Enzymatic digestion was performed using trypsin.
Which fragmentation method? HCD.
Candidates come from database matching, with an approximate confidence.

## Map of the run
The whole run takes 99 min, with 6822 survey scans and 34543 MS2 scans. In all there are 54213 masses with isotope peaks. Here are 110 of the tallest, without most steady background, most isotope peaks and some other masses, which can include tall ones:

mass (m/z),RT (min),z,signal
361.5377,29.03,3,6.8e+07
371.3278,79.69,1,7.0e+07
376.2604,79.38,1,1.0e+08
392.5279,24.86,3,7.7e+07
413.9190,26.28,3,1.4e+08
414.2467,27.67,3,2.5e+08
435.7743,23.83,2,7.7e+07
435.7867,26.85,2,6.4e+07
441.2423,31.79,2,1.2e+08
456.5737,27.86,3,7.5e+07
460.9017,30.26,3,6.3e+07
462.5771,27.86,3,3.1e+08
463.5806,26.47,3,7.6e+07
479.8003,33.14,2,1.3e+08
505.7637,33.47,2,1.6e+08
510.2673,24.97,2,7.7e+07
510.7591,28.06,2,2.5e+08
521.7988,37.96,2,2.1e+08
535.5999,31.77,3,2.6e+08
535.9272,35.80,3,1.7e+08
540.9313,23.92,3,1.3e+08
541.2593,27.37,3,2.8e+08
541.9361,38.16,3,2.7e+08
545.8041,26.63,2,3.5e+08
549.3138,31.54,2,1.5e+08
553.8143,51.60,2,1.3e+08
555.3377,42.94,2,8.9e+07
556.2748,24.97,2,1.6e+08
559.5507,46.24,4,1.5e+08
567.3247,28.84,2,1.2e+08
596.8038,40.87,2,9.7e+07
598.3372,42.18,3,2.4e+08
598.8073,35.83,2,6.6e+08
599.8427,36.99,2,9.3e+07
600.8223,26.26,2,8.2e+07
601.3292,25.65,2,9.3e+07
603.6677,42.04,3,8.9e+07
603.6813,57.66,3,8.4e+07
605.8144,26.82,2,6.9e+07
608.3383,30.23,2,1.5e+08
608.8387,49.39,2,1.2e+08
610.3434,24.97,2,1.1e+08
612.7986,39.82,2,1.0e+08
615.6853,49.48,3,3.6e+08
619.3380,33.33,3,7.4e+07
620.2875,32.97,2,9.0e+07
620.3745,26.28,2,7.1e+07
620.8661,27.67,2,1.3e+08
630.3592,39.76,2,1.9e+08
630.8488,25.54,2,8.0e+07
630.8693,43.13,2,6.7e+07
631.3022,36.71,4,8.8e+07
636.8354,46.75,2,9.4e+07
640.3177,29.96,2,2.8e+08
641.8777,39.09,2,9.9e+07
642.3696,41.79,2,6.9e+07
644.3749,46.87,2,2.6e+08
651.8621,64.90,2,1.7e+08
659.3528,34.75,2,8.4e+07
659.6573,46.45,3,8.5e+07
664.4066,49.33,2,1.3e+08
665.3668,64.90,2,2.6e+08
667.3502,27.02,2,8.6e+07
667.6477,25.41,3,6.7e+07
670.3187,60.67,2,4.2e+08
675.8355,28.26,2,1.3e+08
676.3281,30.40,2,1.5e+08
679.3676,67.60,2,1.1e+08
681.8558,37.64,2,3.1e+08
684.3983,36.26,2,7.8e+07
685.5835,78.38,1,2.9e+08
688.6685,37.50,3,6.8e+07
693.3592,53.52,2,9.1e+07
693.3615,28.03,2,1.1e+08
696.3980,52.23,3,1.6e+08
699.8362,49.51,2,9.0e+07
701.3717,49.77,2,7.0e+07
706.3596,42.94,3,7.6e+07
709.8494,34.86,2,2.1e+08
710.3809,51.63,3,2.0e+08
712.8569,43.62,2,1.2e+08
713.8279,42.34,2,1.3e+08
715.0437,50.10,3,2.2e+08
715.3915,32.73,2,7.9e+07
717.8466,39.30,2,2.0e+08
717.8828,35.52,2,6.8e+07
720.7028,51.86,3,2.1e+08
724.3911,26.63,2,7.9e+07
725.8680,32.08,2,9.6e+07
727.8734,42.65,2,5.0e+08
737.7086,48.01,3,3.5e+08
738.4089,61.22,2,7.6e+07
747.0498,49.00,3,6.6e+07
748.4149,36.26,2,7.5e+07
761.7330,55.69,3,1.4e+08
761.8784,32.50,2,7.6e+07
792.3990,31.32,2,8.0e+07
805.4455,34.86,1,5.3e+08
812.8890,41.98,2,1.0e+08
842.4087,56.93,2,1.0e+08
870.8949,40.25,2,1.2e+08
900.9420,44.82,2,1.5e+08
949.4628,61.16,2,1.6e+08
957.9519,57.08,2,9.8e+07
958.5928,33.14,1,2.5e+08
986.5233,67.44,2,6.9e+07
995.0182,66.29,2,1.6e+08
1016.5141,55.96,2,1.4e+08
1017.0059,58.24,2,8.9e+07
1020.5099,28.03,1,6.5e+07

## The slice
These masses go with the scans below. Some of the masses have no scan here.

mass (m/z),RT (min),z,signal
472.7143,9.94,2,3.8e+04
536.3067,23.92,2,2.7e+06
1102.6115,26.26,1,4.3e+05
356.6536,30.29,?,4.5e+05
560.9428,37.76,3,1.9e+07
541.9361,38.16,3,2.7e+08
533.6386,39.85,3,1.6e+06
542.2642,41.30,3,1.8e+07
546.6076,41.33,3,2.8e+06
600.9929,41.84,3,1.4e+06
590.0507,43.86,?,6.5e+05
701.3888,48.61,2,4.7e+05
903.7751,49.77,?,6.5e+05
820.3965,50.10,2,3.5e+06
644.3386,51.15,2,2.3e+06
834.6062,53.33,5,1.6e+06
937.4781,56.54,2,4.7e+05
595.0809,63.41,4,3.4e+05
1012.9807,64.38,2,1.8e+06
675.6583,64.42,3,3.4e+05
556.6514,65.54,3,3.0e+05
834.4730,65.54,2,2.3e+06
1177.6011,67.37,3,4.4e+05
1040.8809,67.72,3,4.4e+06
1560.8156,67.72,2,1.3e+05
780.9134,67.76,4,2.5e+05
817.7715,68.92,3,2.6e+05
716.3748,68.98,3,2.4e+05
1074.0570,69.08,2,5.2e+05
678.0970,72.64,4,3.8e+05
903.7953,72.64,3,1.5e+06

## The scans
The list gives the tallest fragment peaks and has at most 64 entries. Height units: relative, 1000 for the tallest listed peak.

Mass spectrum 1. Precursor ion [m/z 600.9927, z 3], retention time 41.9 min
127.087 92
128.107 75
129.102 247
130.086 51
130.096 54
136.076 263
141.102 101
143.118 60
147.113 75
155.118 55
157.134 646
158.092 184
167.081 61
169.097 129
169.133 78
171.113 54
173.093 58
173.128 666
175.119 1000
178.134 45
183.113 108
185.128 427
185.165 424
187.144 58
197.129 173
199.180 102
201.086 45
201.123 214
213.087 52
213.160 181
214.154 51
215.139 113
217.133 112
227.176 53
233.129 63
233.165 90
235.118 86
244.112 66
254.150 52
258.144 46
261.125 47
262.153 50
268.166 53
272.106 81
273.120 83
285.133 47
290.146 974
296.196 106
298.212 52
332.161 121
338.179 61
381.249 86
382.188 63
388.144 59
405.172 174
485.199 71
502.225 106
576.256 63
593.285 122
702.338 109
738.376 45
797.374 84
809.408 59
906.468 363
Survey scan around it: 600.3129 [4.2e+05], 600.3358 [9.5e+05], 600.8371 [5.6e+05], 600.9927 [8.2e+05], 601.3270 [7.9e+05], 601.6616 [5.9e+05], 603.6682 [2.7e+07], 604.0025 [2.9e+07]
Assignment: VLISTPFHPAYVTAER
Probability correct: 65%
Assignments: 136.076 imm. Y | 158.092 y1-NH3 | 175.119 y1 | 185.165 a2 | 213.160 b2 | 332.161 internal PAY | 382.188 internal PFH | 738.376 y6 | 809.408 y7 | 906.468 y8

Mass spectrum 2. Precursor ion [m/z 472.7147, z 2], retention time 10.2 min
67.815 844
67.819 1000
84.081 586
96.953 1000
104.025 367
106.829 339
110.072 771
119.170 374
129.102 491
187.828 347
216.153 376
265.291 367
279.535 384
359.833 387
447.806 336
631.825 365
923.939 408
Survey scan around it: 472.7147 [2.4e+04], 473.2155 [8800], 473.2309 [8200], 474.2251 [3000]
Assignment: KMDLMSGY
Probability correct: 60%
Assignments: 84.081 imm. K-NH3

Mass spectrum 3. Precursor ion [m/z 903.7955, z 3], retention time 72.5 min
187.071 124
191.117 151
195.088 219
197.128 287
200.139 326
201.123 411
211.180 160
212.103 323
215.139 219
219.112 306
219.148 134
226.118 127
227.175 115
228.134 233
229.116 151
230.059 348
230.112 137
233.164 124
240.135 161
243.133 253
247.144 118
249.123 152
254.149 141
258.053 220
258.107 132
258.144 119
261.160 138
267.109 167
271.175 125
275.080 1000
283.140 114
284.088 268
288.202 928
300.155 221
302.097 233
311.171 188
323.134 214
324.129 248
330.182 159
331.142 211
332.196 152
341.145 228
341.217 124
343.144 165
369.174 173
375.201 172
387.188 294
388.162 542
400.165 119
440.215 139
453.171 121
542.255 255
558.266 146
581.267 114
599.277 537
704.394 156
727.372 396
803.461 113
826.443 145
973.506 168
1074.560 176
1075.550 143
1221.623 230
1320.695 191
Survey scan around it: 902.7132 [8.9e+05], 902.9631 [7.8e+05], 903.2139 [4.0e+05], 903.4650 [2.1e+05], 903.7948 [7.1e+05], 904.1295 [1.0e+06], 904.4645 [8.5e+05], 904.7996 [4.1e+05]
Assignment: no confident match

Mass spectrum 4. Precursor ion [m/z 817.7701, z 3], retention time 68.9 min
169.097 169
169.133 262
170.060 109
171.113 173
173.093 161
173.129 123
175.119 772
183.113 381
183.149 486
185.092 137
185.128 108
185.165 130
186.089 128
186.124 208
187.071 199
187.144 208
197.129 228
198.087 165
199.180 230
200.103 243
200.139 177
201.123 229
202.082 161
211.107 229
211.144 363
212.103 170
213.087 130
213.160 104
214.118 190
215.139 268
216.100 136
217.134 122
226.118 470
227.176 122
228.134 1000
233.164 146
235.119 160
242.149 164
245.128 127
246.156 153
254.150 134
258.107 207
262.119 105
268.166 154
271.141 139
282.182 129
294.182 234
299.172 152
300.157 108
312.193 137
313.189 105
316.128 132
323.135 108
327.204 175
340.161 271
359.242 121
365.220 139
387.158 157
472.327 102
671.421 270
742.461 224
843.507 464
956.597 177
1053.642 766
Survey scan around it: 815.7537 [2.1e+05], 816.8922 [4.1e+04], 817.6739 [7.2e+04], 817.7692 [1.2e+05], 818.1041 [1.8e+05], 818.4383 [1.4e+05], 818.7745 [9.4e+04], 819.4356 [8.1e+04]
Assignment: LNVADAIWEGGSNAPLTAAQILAR
Probability correct: 90%
Assignments: 175.119 y1 | 200.139 a2 | 202.082 internal GGS | 211.107 b2-NH3 | 228.134 b2 | 246.156 y2 | 258.107 internal ADA | 271.141 internal AAQ | 282.182 internal APL | 294.182 internal PLT-H2O | 300.157 internal DAI | 312.193 internal PLT | 313.189 internal AQI | 316.128 internal GGSN | 327.204 b3 | 359.242 y3 | 472.327 y4 | 671.421 y6 | 742.461 y7 | 843.507 y8 | 956.597 y9 | 1053.642 y10

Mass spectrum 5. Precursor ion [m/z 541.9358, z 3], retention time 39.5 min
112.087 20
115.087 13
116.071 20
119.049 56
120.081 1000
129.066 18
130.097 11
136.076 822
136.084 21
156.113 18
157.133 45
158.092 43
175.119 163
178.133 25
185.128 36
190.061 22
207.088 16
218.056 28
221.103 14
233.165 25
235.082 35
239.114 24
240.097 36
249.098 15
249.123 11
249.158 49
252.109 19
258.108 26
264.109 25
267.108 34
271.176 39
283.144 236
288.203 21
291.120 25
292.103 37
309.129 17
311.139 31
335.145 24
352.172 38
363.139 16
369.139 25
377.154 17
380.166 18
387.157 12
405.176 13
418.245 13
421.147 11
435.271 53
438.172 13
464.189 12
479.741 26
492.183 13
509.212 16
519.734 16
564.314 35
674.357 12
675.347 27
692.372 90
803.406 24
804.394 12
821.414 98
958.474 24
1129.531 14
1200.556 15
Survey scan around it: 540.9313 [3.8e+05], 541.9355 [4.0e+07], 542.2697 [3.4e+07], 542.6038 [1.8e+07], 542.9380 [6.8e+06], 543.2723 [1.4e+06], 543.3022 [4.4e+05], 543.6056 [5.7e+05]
Assignment: FYLAGNHEQEFLR
Probability correct: 99%
Assignments: 112.087 imm. R-NH3 | 120.081 imm. F | 129.066 internal AG | 136.076 imm. Y | 157.133 internal LA-CO | 158.092 y1-NH3 | 175.119 y1 | 185.128 internal LA | 239.114 internal HE-CO | 240.097 internal EQ-H2O | 249.098 internal HE-H2O | 252.109 internal NH | 258.108 internal EQ | 267.108 internal HE | 271.176 y2-NH3 | 283.144 a2 | 288.203 y2 | 309.129 internal GNH | 311.139 b2 | 380.166 internal AGNH | 405.176 internal QEF | 418.245 y3-NH3 | 435.271 y3 | 438.172 internal GNHE | 479.741 y7^2 | 509.212 internal NHEQ | 564.314 y4 | 674.357 y5-H2O | 675.347 y5-NH3 | 692.372 y5 | 803.406 y6-H2O | 804.394 y6-NH3 | 821.414 y6 | 958.474 y7 | 1129.531 y9

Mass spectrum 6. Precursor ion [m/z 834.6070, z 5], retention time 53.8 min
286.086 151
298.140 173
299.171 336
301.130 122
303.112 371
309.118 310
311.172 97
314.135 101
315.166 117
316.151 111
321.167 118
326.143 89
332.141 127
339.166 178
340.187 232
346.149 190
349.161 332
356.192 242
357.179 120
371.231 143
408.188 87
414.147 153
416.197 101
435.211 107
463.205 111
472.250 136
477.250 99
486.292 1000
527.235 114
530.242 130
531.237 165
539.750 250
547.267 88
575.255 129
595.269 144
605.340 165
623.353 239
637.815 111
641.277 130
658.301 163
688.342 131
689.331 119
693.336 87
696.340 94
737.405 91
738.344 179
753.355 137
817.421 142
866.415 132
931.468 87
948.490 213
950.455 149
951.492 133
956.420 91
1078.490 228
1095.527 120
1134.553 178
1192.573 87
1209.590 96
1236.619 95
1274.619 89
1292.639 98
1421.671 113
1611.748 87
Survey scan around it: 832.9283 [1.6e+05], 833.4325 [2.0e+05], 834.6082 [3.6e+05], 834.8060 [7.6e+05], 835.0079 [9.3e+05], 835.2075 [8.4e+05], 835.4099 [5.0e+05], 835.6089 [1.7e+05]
Assignment: LNQC(+71.04)QLDSINALEPDHRVESEAGLTETWNPNHPELK
Probability correct: 40%
Assignments: 298.140 internal LDS-H2O | 299.171 internal INA | 315.166 internal SIN | 316.151 internal LDS | 339.166 b3-NH3 | 340.187 internal LEP | 349.161 internal PNH | 356.192 b3 | 357.179 internal QLD | 371.231 y3-H2O | 416.197 internal C(+71.04)QL | 463.205 internal NPNH | 472.250 internal RVES | 477.250 internal HPEL | 486.292 y4 | 530.242 b4 | 575.255 internal PNHPE | 605.340 y5-H2O | 623.353 y5 | 641.277 b5-NH3 | 658.301 b5 | 688.342 internal PNHPEL | 737.405 y6 | 817.421 y7-NH3 | 931.468 y8-NH3 | 948.490 y8 | 956.420 b8-NH3 | 1134.553 y9

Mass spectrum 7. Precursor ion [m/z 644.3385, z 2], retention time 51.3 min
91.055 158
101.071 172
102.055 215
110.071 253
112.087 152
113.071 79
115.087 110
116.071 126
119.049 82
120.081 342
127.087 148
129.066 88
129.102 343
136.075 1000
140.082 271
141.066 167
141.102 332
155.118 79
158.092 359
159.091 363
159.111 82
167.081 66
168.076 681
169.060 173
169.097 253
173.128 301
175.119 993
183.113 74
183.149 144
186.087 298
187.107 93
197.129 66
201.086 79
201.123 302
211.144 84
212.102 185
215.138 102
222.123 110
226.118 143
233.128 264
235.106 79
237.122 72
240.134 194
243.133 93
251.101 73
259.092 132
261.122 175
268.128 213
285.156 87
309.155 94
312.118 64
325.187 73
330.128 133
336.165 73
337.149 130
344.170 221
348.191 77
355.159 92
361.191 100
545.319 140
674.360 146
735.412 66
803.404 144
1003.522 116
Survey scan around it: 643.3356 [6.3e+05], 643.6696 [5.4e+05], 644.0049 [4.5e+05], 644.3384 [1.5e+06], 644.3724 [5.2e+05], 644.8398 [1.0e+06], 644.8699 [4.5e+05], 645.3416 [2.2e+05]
Assignment: QGVSLEEALWR
Probability correct: 99%
Assignments: 101.071 a1 | 102.055 imm. E | 112.087 imm. R-NH3 | 158.092 a2 | 159.091 imm. W | 168.076 b2-H2O | 169.060 b2-NH3 | 175.119 y1 | 186.087 b2 | 268.128 b3-NH3 | 285.156 b3 | 312.118 internal EEA-H2O | 330.128 internal EEA | 344.170 y2-NH3 | 355.159 b4-NH3 | 545.319 y4 | 674.360 y5 | 803.404 y6 | 1003.522 y8

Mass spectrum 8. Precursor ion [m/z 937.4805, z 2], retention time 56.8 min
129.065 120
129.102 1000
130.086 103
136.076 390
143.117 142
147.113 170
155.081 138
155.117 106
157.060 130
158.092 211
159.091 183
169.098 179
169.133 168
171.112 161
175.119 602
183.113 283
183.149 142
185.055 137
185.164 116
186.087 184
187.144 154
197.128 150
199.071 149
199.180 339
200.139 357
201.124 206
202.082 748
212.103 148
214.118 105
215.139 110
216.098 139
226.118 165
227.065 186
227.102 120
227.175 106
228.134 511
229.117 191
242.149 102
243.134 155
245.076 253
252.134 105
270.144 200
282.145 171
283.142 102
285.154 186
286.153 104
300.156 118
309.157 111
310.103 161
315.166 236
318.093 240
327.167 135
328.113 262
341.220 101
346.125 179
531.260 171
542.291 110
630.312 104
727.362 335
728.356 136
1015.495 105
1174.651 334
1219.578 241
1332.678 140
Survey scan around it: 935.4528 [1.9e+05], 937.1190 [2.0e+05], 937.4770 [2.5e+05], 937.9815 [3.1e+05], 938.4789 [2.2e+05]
Assignment: SNLNLLGFGINAENNQR
Probability correct: 85%
Assignments: 158.092 y1-NH3 | 175.119 y1 | 185.055 b2-NH3 | 202.082 b2 | 285.154 internal GIN | 286.153 y2-NH3 | 315.166 b3 | 341.220 internal LNL | 531.260 y4 | 542.291 b5 | 1015.495 y9 | 1219.578 y11 | 1332.678 y12

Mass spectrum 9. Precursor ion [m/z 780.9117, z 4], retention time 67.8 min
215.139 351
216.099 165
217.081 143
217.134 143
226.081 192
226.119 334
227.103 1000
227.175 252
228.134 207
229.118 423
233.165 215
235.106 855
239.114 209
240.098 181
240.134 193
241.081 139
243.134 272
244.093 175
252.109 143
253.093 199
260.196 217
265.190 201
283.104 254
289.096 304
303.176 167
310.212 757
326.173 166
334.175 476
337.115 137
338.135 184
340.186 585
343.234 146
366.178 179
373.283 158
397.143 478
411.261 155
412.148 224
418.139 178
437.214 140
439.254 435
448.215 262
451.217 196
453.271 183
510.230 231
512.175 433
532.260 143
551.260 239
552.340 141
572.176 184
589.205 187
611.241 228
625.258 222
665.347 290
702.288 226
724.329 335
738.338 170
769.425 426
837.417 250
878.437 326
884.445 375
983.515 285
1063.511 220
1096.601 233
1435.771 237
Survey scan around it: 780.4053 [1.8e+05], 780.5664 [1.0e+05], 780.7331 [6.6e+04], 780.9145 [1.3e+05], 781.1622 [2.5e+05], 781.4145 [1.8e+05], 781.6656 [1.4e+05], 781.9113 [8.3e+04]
Assignment: YAVIC(+57.02)QENGLVPIVEPEILVDGSHDILK
Probability correct: 90%
Assignments: 235.106 b2 | 260.196 y2 | 334.175 b3 | 373.283 y3 | 769.425 y7 | 884.445 y8 | 983.515 y9 | 1096.601 y10 | 1435.771 y13

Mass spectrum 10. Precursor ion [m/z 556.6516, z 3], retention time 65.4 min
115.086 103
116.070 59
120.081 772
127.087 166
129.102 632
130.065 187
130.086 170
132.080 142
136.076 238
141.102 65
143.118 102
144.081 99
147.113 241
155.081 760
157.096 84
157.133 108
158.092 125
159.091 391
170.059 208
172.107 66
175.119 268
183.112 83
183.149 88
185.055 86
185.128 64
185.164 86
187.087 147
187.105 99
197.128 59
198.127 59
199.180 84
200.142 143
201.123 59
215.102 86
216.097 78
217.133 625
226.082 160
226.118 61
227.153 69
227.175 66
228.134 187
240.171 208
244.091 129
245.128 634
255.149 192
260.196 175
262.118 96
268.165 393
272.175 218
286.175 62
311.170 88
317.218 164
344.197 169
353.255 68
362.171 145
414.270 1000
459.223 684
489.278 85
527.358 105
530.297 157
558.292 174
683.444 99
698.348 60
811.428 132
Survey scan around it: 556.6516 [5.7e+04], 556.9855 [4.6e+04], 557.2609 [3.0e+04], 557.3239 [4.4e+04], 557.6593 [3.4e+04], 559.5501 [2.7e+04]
Assignment: PFVDVLNEAGVLPGIK
Probability correct: 99%
Assignments: 120.081 imm. F | 129.102 y1-H2O | 130.086 y1-NH3 | 147.113 y1 | 217.133 a2 | 228.134 internal AGV | 245.128 b2 | 260.196 y2 | 268.165 internal LPG | 317.218 y3 | 344.197 b3 | 362.171 internal FVD | 414.270 y4 | 459.223 b4 | 527.358 y5 | 530.297 a5 | 558.292 b5 | 683.444 y7

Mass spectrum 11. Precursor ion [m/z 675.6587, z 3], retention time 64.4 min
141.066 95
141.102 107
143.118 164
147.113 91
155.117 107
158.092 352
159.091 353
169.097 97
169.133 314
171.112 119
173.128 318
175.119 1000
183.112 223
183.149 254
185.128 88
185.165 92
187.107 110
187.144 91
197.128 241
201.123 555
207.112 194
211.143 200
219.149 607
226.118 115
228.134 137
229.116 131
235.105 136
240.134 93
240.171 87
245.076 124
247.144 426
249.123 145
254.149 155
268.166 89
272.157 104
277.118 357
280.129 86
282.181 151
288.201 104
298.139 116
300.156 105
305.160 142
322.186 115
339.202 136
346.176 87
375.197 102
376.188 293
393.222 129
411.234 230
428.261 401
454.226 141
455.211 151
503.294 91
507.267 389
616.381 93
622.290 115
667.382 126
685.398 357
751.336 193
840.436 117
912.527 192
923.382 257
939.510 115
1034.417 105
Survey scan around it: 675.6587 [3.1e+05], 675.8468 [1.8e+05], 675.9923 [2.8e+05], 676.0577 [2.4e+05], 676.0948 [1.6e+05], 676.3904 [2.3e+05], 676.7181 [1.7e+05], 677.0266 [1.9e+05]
Assignment: VFEVSLADLQGDEDNAFR
Probability correct: 99%
Assignments: 158.092 y1-NH3 | 175.119 y1 | 219.149 a2 | 247.144 b2 | 300.156 internal LAD | 305.160 y2-NH3 | 322.186 y2 | 376.188 b3 | 393.222 y3 | 507.267 y4 | 622.290 y5 | 751.336 y6 | 923.382 y8 | 1034.417 y9-NH3

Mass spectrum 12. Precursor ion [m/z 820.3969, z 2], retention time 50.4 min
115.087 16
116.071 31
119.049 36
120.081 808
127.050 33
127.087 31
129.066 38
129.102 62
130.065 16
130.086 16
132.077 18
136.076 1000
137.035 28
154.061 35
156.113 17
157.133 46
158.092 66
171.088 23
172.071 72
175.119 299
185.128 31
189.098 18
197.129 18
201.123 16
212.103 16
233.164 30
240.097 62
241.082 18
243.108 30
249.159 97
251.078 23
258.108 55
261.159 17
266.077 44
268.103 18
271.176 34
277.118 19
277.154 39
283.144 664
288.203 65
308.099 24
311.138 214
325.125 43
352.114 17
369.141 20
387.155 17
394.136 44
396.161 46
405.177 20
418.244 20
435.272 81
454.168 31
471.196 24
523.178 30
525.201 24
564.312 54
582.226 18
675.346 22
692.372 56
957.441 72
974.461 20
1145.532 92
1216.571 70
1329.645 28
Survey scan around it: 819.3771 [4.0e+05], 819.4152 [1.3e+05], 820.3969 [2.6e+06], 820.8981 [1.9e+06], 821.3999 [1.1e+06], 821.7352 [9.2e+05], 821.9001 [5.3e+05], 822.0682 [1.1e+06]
Relative to scan 5, this peptide measures about 15.99 Da heavier. Shared peaks include scan 5's b2, y1, y2, y3, y4 and y5. Shifted by that mass: scan 5's y7 to 974.461, y9 to 1145.532.
Assignment: FYLAGNH(+15.99)EQEFLR
Probability correct: 75%
Assignments: 120.081 imm. F | 129.066 internal AG | 136.076 imm. Y | 157.133 internal LA-CO | 158.092 y1-NH3 | 172.071 internal GN | 175.119 y1 | 185.128 internal LA | 233.164 internal FL-CO | 240.097 internal EQ-H2O | 243.108 internal AGN | 249.159 internal YL-CO | 258.108 internal EQ | 261.159 internal FL | 268.103 internal NH(+15.99) | 271.176 y2-NH3 | 277.118 internal EF | 277.154 internal YL | 283.144 a2 | 288.203 y2 | 311.138 b2 | 325.125 internal GNH(+15.99) | 396.161 internal AGNH(+15.99) | 405.177 internal QEF | 418.244 y3-NH3 | 435.272 y3 | 454.168 internal GNH(+15.99)E | 525.201 internal NH(+15.99)EQ | 564.312 y4 | 675.346 y5-NH3 | 692.372 y5 | 957.441 y7-NH3 | 974.461 y7 | 1145.532 y9 | 1216.571 y10 | 1329.645 y11

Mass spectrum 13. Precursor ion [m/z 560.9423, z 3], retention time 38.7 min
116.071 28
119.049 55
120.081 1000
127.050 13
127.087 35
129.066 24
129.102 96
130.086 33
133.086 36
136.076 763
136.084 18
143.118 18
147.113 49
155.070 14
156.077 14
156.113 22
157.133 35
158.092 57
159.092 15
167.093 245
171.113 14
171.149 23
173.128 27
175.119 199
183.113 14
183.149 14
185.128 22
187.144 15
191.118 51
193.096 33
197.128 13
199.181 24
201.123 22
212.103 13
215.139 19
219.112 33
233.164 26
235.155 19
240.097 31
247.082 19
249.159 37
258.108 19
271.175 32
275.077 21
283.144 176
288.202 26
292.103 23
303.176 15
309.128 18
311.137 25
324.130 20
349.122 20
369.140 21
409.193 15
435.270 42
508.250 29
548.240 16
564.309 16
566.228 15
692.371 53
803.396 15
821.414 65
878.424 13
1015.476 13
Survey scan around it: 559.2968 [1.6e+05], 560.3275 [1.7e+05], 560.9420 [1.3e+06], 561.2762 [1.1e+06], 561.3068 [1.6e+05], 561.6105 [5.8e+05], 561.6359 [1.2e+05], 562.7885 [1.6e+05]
Relative to scan 5, the neutral mass is about 57.02 Da heavier. Shared peaks include scan 5's b2, y1, y2, y3, y4, y5 and y6. Moved by the same mass, divided by the ion's charge: that scan's y7^2 to 508.250.
Assignment: FYLAGNH(+57.02)EQEFLR
Probability correct: 75%
Assignments: 120.081 imm. F | 129.066 internal AG | 136.076 imm. Y | 157.133 internal LA-CO | 158.092 y1-NH3 | 175.119 y1 | 185.128 internal LA | 240.097 internal EQ-H2O | 258.108 internal EQ | 271.175 y2-NH3 | 283.144 a2 | 288.202 y2 | 309.128 internal NH(+57.02) | 311.137 b2 | 324.130 internal H(+57.02)E | 435.270 y3 | 508.250 y7^2 | 564.309 y4 | 566.228 internal NH(+57.02)EQ | 692.371 y5 | 803.396 y6-H2O | 821.414 y6

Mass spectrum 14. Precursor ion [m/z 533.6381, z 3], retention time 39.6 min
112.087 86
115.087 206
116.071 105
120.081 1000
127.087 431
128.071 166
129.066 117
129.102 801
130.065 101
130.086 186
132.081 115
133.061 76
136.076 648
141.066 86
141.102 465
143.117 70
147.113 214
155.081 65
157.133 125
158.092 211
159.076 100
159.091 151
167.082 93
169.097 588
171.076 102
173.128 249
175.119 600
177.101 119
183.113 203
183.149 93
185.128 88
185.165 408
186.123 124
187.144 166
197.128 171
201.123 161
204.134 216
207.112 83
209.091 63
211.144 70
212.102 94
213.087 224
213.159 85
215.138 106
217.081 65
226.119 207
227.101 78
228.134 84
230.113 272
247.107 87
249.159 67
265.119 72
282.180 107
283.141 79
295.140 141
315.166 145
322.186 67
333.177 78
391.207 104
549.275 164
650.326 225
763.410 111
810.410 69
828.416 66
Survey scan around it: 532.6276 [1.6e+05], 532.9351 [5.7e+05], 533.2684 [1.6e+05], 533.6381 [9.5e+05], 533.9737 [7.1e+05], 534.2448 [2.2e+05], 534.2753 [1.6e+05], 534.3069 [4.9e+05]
Assignment: no confident match

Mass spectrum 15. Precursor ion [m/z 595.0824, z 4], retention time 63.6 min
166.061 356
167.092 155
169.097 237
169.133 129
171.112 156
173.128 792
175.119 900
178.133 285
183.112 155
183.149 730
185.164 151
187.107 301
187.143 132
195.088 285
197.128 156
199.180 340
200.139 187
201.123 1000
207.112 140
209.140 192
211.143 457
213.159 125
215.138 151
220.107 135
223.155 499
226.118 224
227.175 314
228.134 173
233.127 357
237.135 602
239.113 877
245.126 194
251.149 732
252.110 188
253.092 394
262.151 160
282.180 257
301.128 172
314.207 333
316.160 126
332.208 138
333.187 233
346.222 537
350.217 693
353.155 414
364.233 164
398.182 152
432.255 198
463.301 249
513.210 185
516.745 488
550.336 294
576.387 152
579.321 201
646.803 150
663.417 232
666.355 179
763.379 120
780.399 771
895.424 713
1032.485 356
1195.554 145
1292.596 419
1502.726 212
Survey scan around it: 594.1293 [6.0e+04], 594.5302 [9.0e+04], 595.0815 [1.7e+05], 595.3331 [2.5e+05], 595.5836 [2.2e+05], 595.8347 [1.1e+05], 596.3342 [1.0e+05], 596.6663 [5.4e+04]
Assignment: VSLLVHLLPLPYHDNSFVASR
Probability correct: 99%
Assignments: 169.097 b2-H2O | 175.119 y1 | 187.107 b2 | 245.126 y2-NH3 | 262.151 y2 | 282.180 b3-H2O | 314.207 internal SLL | 316.160 y3-NH3 | 333.187 y3 | 350.217 internal LVH | 364.233 internal HLL | 398.182 internal PYH | 432.255 y4 | 463.301 internal LLVH | 513.210 internal PYHD | 516.745 y9^2 | 579.321 y5 | 646.803 y11^2 | 666.355 y6 | 780.399 y7 | 895.424 y8 | 1032.485 y9 | 1195.554 y10 | 1292.596 y11 | 1502.726 y13

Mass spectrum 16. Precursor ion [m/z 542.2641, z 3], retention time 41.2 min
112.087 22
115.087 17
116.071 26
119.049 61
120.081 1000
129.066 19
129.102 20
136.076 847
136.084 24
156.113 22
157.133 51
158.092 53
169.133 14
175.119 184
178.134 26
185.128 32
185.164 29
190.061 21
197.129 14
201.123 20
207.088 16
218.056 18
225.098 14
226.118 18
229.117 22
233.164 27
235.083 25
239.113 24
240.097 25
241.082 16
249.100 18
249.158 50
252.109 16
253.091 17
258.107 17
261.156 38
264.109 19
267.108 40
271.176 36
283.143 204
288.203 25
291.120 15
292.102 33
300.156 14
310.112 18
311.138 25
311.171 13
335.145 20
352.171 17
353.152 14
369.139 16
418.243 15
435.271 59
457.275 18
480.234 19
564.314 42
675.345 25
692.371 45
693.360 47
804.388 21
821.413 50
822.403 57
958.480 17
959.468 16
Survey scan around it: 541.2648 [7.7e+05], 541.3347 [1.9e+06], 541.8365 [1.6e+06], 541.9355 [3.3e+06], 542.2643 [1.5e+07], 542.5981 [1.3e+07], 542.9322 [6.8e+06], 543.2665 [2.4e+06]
Against scan 5, this peptide measures about 0.98 Da heavier. Recurring here: scan 5's b2, y1, y2, y3 and y4. Moved by the same mass, divided by the ion's charge: that scan's y5 to 693.360, y6 to 822.403, y7 to 959.468, y7^2 to 480.234.
Assignment: FYLAGNHEQ(+0.98)EFLR
Probability correct: 75%
Next best: FYLAGN(+0.98)HEQEFLR (confidence 15%)
Positional isomers that this scan does not fully resolve.
Assignments for the first candidate: 112.087 imm. R-NH3 | 120.081 imm. F | 129.066 internal AG | 136.076 imm. Y | 157.133 internal LA-CO | 158.092 y1-NH3 | 175.119 y1 | 185.128 internal LA | 239.113 internal HE-CO | 249.100 internal HE-H2O | 252.109 internal NH | 267.108 internal HE | 271.176 y2-NH3 | 283.143 a2 | 288.203 y2 | 311.138 b2 | 418.243 y3-NH3 | 435.271 y3 | 480.234 y7^2 | 564.314 y4 | 675.345 y5-H2O | 693.360 y5 | 804.388 y6-H2O | 822.403 y6 | 959.468 y7

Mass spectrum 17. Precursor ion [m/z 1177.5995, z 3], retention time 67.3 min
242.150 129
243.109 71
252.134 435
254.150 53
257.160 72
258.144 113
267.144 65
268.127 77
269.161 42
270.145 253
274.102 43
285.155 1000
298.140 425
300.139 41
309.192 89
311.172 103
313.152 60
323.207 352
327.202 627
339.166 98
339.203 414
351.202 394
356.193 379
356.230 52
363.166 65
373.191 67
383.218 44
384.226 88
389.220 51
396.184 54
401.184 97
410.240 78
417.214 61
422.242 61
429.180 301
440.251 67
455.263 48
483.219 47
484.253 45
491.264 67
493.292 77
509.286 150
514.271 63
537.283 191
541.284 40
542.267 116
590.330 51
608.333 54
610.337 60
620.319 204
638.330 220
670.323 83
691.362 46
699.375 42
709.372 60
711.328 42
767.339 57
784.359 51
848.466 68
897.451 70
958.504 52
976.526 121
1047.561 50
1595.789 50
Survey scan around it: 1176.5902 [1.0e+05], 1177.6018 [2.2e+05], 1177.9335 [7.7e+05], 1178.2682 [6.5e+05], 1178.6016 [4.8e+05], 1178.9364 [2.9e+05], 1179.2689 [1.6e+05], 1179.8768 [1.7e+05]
Assignment: unidentified

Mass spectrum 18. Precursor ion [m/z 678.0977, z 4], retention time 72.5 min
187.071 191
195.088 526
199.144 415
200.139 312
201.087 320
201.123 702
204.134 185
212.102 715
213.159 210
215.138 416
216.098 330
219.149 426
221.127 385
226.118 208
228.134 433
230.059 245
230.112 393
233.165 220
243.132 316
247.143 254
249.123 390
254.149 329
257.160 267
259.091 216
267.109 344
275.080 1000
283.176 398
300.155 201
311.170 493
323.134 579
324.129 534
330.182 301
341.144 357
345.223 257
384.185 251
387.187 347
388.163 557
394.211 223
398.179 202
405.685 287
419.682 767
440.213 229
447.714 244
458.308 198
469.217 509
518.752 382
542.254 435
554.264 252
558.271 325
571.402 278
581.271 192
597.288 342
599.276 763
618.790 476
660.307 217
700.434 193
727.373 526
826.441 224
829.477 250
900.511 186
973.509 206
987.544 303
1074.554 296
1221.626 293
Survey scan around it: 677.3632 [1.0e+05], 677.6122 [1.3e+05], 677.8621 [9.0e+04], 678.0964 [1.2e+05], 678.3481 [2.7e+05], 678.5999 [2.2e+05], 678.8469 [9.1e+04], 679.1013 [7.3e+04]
Assignment: unidentified

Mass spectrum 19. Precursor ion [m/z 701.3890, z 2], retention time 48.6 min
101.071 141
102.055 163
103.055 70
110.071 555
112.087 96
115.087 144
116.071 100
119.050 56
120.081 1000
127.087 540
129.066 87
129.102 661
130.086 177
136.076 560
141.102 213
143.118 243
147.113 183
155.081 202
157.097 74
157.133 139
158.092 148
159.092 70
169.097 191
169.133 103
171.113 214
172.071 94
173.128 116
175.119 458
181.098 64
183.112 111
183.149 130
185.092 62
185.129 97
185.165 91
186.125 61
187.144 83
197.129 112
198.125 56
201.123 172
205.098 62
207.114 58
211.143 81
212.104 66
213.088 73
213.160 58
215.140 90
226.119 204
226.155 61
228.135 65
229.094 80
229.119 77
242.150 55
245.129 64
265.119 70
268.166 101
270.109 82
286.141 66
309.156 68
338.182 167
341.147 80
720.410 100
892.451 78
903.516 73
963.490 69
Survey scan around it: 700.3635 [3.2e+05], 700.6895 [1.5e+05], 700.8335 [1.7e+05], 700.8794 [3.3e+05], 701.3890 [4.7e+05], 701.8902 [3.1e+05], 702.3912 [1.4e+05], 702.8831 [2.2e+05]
Assignment: VALGPAGDLMLTSR with an M+1 precursor
Probability correct: 55%
Assignments: 112.087 imm. R-NH3 | 143.118 a2 | 158.092 y1-NH3 | 171.113 b2 | 175.119 y1 | 720.410 y6 | 892.451 y8 | 963.490 y9

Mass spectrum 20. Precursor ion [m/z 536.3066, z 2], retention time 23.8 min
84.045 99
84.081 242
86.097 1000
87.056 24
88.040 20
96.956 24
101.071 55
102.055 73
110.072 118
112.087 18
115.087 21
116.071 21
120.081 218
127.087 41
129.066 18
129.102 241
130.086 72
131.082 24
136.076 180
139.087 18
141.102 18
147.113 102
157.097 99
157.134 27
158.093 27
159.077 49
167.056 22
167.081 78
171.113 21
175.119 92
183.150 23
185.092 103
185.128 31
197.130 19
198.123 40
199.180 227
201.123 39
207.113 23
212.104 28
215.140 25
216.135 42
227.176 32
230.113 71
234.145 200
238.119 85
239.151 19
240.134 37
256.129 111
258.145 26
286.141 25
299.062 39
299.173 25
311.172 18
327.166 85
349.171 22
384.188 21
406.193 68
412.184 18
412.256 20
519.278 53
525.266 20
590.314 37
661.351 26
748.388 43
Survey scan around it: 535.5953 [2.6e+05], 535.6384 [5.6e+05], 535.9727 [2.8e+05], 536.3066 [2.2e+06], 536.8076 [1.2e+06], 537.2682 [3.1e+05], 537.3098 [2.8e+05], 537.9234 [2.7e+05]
Assignment: LIPSAALGDSK
Probability correct: 99%
Assignments: 84.081 imm. K-NH3 | 86.097 imm. L/I | 88.040 imm. D | 129.102 y1-H2O | 130.086 y1-NH3 | 131.082 internal SA-CO | 147.113 y1 | 157.097 internal PS-CO | 157.134 internal AL-CO | 159.077 internal SA | 167.081 internal PS-H2O | 171.113 internal LG | 185.092 internal PS | 185.128 internal AL | 199.180 a2 | 212.104 internal SAA-H2O | 216.135 y2-H2O | 227.176 b2 | 230.113 internal SAA | 234.145 y2 | 238.119 internal PSA-H2O | 256.129 internal PSA | 286.141 internal LGD | 327.166 internal PSAA | 349.171 y3 | 406.193 y4 | 519.278 y5 | 590.314 y6 | 661.351 y7 | 748.388 y8

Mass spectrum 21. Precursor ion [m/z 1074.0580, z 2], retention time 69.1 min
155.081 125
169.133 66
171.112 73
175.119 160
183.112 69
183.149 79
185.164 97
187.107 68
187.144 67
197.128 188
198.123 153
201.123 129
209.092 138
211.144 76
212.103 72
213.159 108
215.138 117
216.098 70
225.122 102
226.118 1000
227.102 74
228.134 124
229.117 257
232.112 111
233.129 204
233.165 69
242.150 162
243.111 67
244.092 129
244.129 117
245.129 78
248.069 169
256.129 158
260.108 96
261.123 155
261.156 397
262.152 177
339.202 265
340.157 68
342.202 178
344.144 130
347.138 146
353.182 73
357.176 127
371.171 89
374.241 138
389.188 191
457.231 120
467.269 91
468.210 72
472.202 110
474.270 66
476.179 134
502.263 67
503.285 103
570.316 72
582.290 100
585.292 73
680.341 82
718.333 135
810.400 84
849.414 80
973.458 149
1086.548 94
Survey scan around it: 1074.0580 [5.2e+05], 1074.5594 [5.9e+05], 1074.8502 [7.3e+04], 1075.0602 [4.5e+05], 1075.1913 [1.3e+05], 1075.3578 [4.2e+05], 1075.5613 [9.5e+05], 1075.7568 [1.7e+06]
Assignment: YPQLQDLDILVSC(+57.02)VEINK
Probability correct: 99%
Assignments: 233.129 a2 | 243.111 b2-H2O | 244.129 y2-NH3 | 261.123 b2 | 261.156 y2 | 339.202 internal PQL | 342.202 internal LDI | 344.144 internal DLD | 347.138 internal VSC(+57.02) | 357.176 internal LQD | 371.171 b3-H2O | 374.241 y3 | 389.188 b3 | 457.231 internal DLDI | 472.202 internal QDLD | 474.270 a4 | 476.179 internal SC(+57.02)VE | 502.263 b4 | 503.285 y4 | 582.290 internal PQLQD | 849.414 y7 | 973.458 b8 | 1086.548 b9

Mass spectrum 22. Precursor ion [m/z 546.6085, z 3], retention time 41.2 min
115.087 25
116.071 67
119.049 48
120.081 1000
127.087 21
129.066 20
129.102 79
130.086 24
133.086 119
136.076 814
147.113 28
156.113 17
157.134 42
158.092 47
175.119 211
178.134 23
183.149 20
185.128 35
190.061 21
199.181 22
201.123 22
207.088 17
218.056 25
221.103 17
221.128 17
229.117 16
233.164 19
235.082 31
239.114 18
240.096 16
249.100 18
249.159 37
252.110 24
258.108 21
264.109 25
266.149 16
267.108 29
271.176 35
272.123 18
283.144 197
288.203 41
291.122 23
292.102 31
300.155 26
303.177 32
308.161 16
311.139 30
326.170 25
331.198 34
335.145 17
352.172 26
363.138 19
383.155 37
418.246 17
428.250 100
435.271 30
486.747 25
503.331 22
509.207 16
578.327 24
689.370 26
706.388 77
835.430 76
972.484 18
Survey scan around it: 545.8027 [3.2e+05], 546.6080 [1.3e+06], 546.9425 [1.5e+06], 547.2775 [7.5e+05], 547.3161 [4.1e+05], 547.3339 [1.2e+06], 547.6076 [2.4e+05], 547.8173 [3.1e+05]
Relative to scan 5, this peptide measures about 14.02 Da heavier. The peaks in common include that scan's b2, y1, y2 and y3. Moved by the same mass, divided by the ion's charge: scan 5's y4 to 578.327, y5 to 706.388, y6 to 835.430, y7 to 972.484, y7^2 to 486.747.
Assignment: FYLAGNHEQE(+14.02)FLR
Probability correct: 90%
Assignments: 120.081 imm. F | 129.066 internal AG | 136.076 imm. Y | 157.134 internal LA-CO | 158.092 y1-NH3 | 175.119 y1 | 185.128 internal LA | 239.114 internal HE-CO | 240.096 internal EQ-H2O | 252.110 internal NH | 258.108 internal EQ | 267.108 internal HE | 271.176 y2-NH3 | 272.123 internal QE(+14.02) | 283.144 a2 | 288.203 y2 | 311.139 b2 | 418.246 y3-NH3 | 435.271 y3 | 486.747 y7^2 | 509.207 internal NHEQ | 578.327 y4 | 706.388 y5 | 835.430 y6 | 972.484 y7

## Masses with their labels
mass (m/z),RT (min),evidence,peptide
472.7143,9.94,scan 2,KMDLMSGY (uncertain)
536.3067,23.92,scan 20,LIPSAALGDSK
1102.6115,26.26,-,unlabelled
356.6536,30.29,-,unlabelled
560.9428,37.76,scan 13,FYLAGNH(+57.02)EQEFLR (uncertain)
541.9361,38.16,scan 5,FYLAGNHEQEFLR
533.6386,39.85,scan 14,unlabelled
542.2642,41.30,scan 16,FYLAGNHEQ(+0.98)EFLR (site uncertain)
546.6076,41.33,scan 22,FYLAGNHEQE(+14.02)FLR
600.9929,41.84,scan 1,VLISTPFHPAYVTAER (uncertain)
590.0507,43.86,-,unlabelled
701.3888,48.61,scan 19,VALGPAGDLMLTSR with an M+1 precursor (uncertain)
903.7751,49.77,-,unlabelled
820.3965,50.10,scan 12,FYLAGNH(+15.99)EQEFLR (uncertain)
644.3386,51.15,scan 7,QGVSLEEALWR
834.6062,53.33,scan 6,LNQC(+71.04)QLDSINALEPDHRVESEAGLTETWNPNHPELK (only a guess)
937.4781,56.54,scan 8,SNLNLLGFGINAENNQR
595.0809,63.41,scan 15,VSLLVHLLPLPYHDNSFVASR
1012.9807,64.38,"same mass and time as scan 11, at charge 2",VFEVSLADLQGDEDNAFR
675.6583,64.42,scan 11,VFEVSLADLQGDEDNAFR
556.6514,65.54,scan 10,PFVDVLNEAGVLPGIK
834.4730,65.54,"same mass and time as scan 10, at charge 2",PFVDVLNEAGVLPGIK
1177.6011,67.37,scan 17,unlabelled
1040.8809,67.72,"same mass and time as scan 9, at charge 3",YAVIC(+57.02)QENGLVPIVEPEILVDGSHDILK
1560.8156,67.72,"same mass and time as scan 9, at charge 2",YAVIC(+57.02)QENGLVPIVEPEILVDGSHDILK
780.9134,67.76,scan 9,YAVIC(+57.02)QENGLVPIVEPEILVDGSHDILK
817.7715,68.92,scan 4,LNVADAIWEGGSNAPLTAAQILAR
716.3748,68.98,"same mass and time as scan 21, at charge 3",YPQLQDLDILVSC(+57.02)VEINK
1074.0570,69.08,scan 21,YPQLQDLDILVSC(+57.02)VEINK
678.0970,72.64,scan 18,unlabelled
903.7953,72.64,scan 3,unlabelled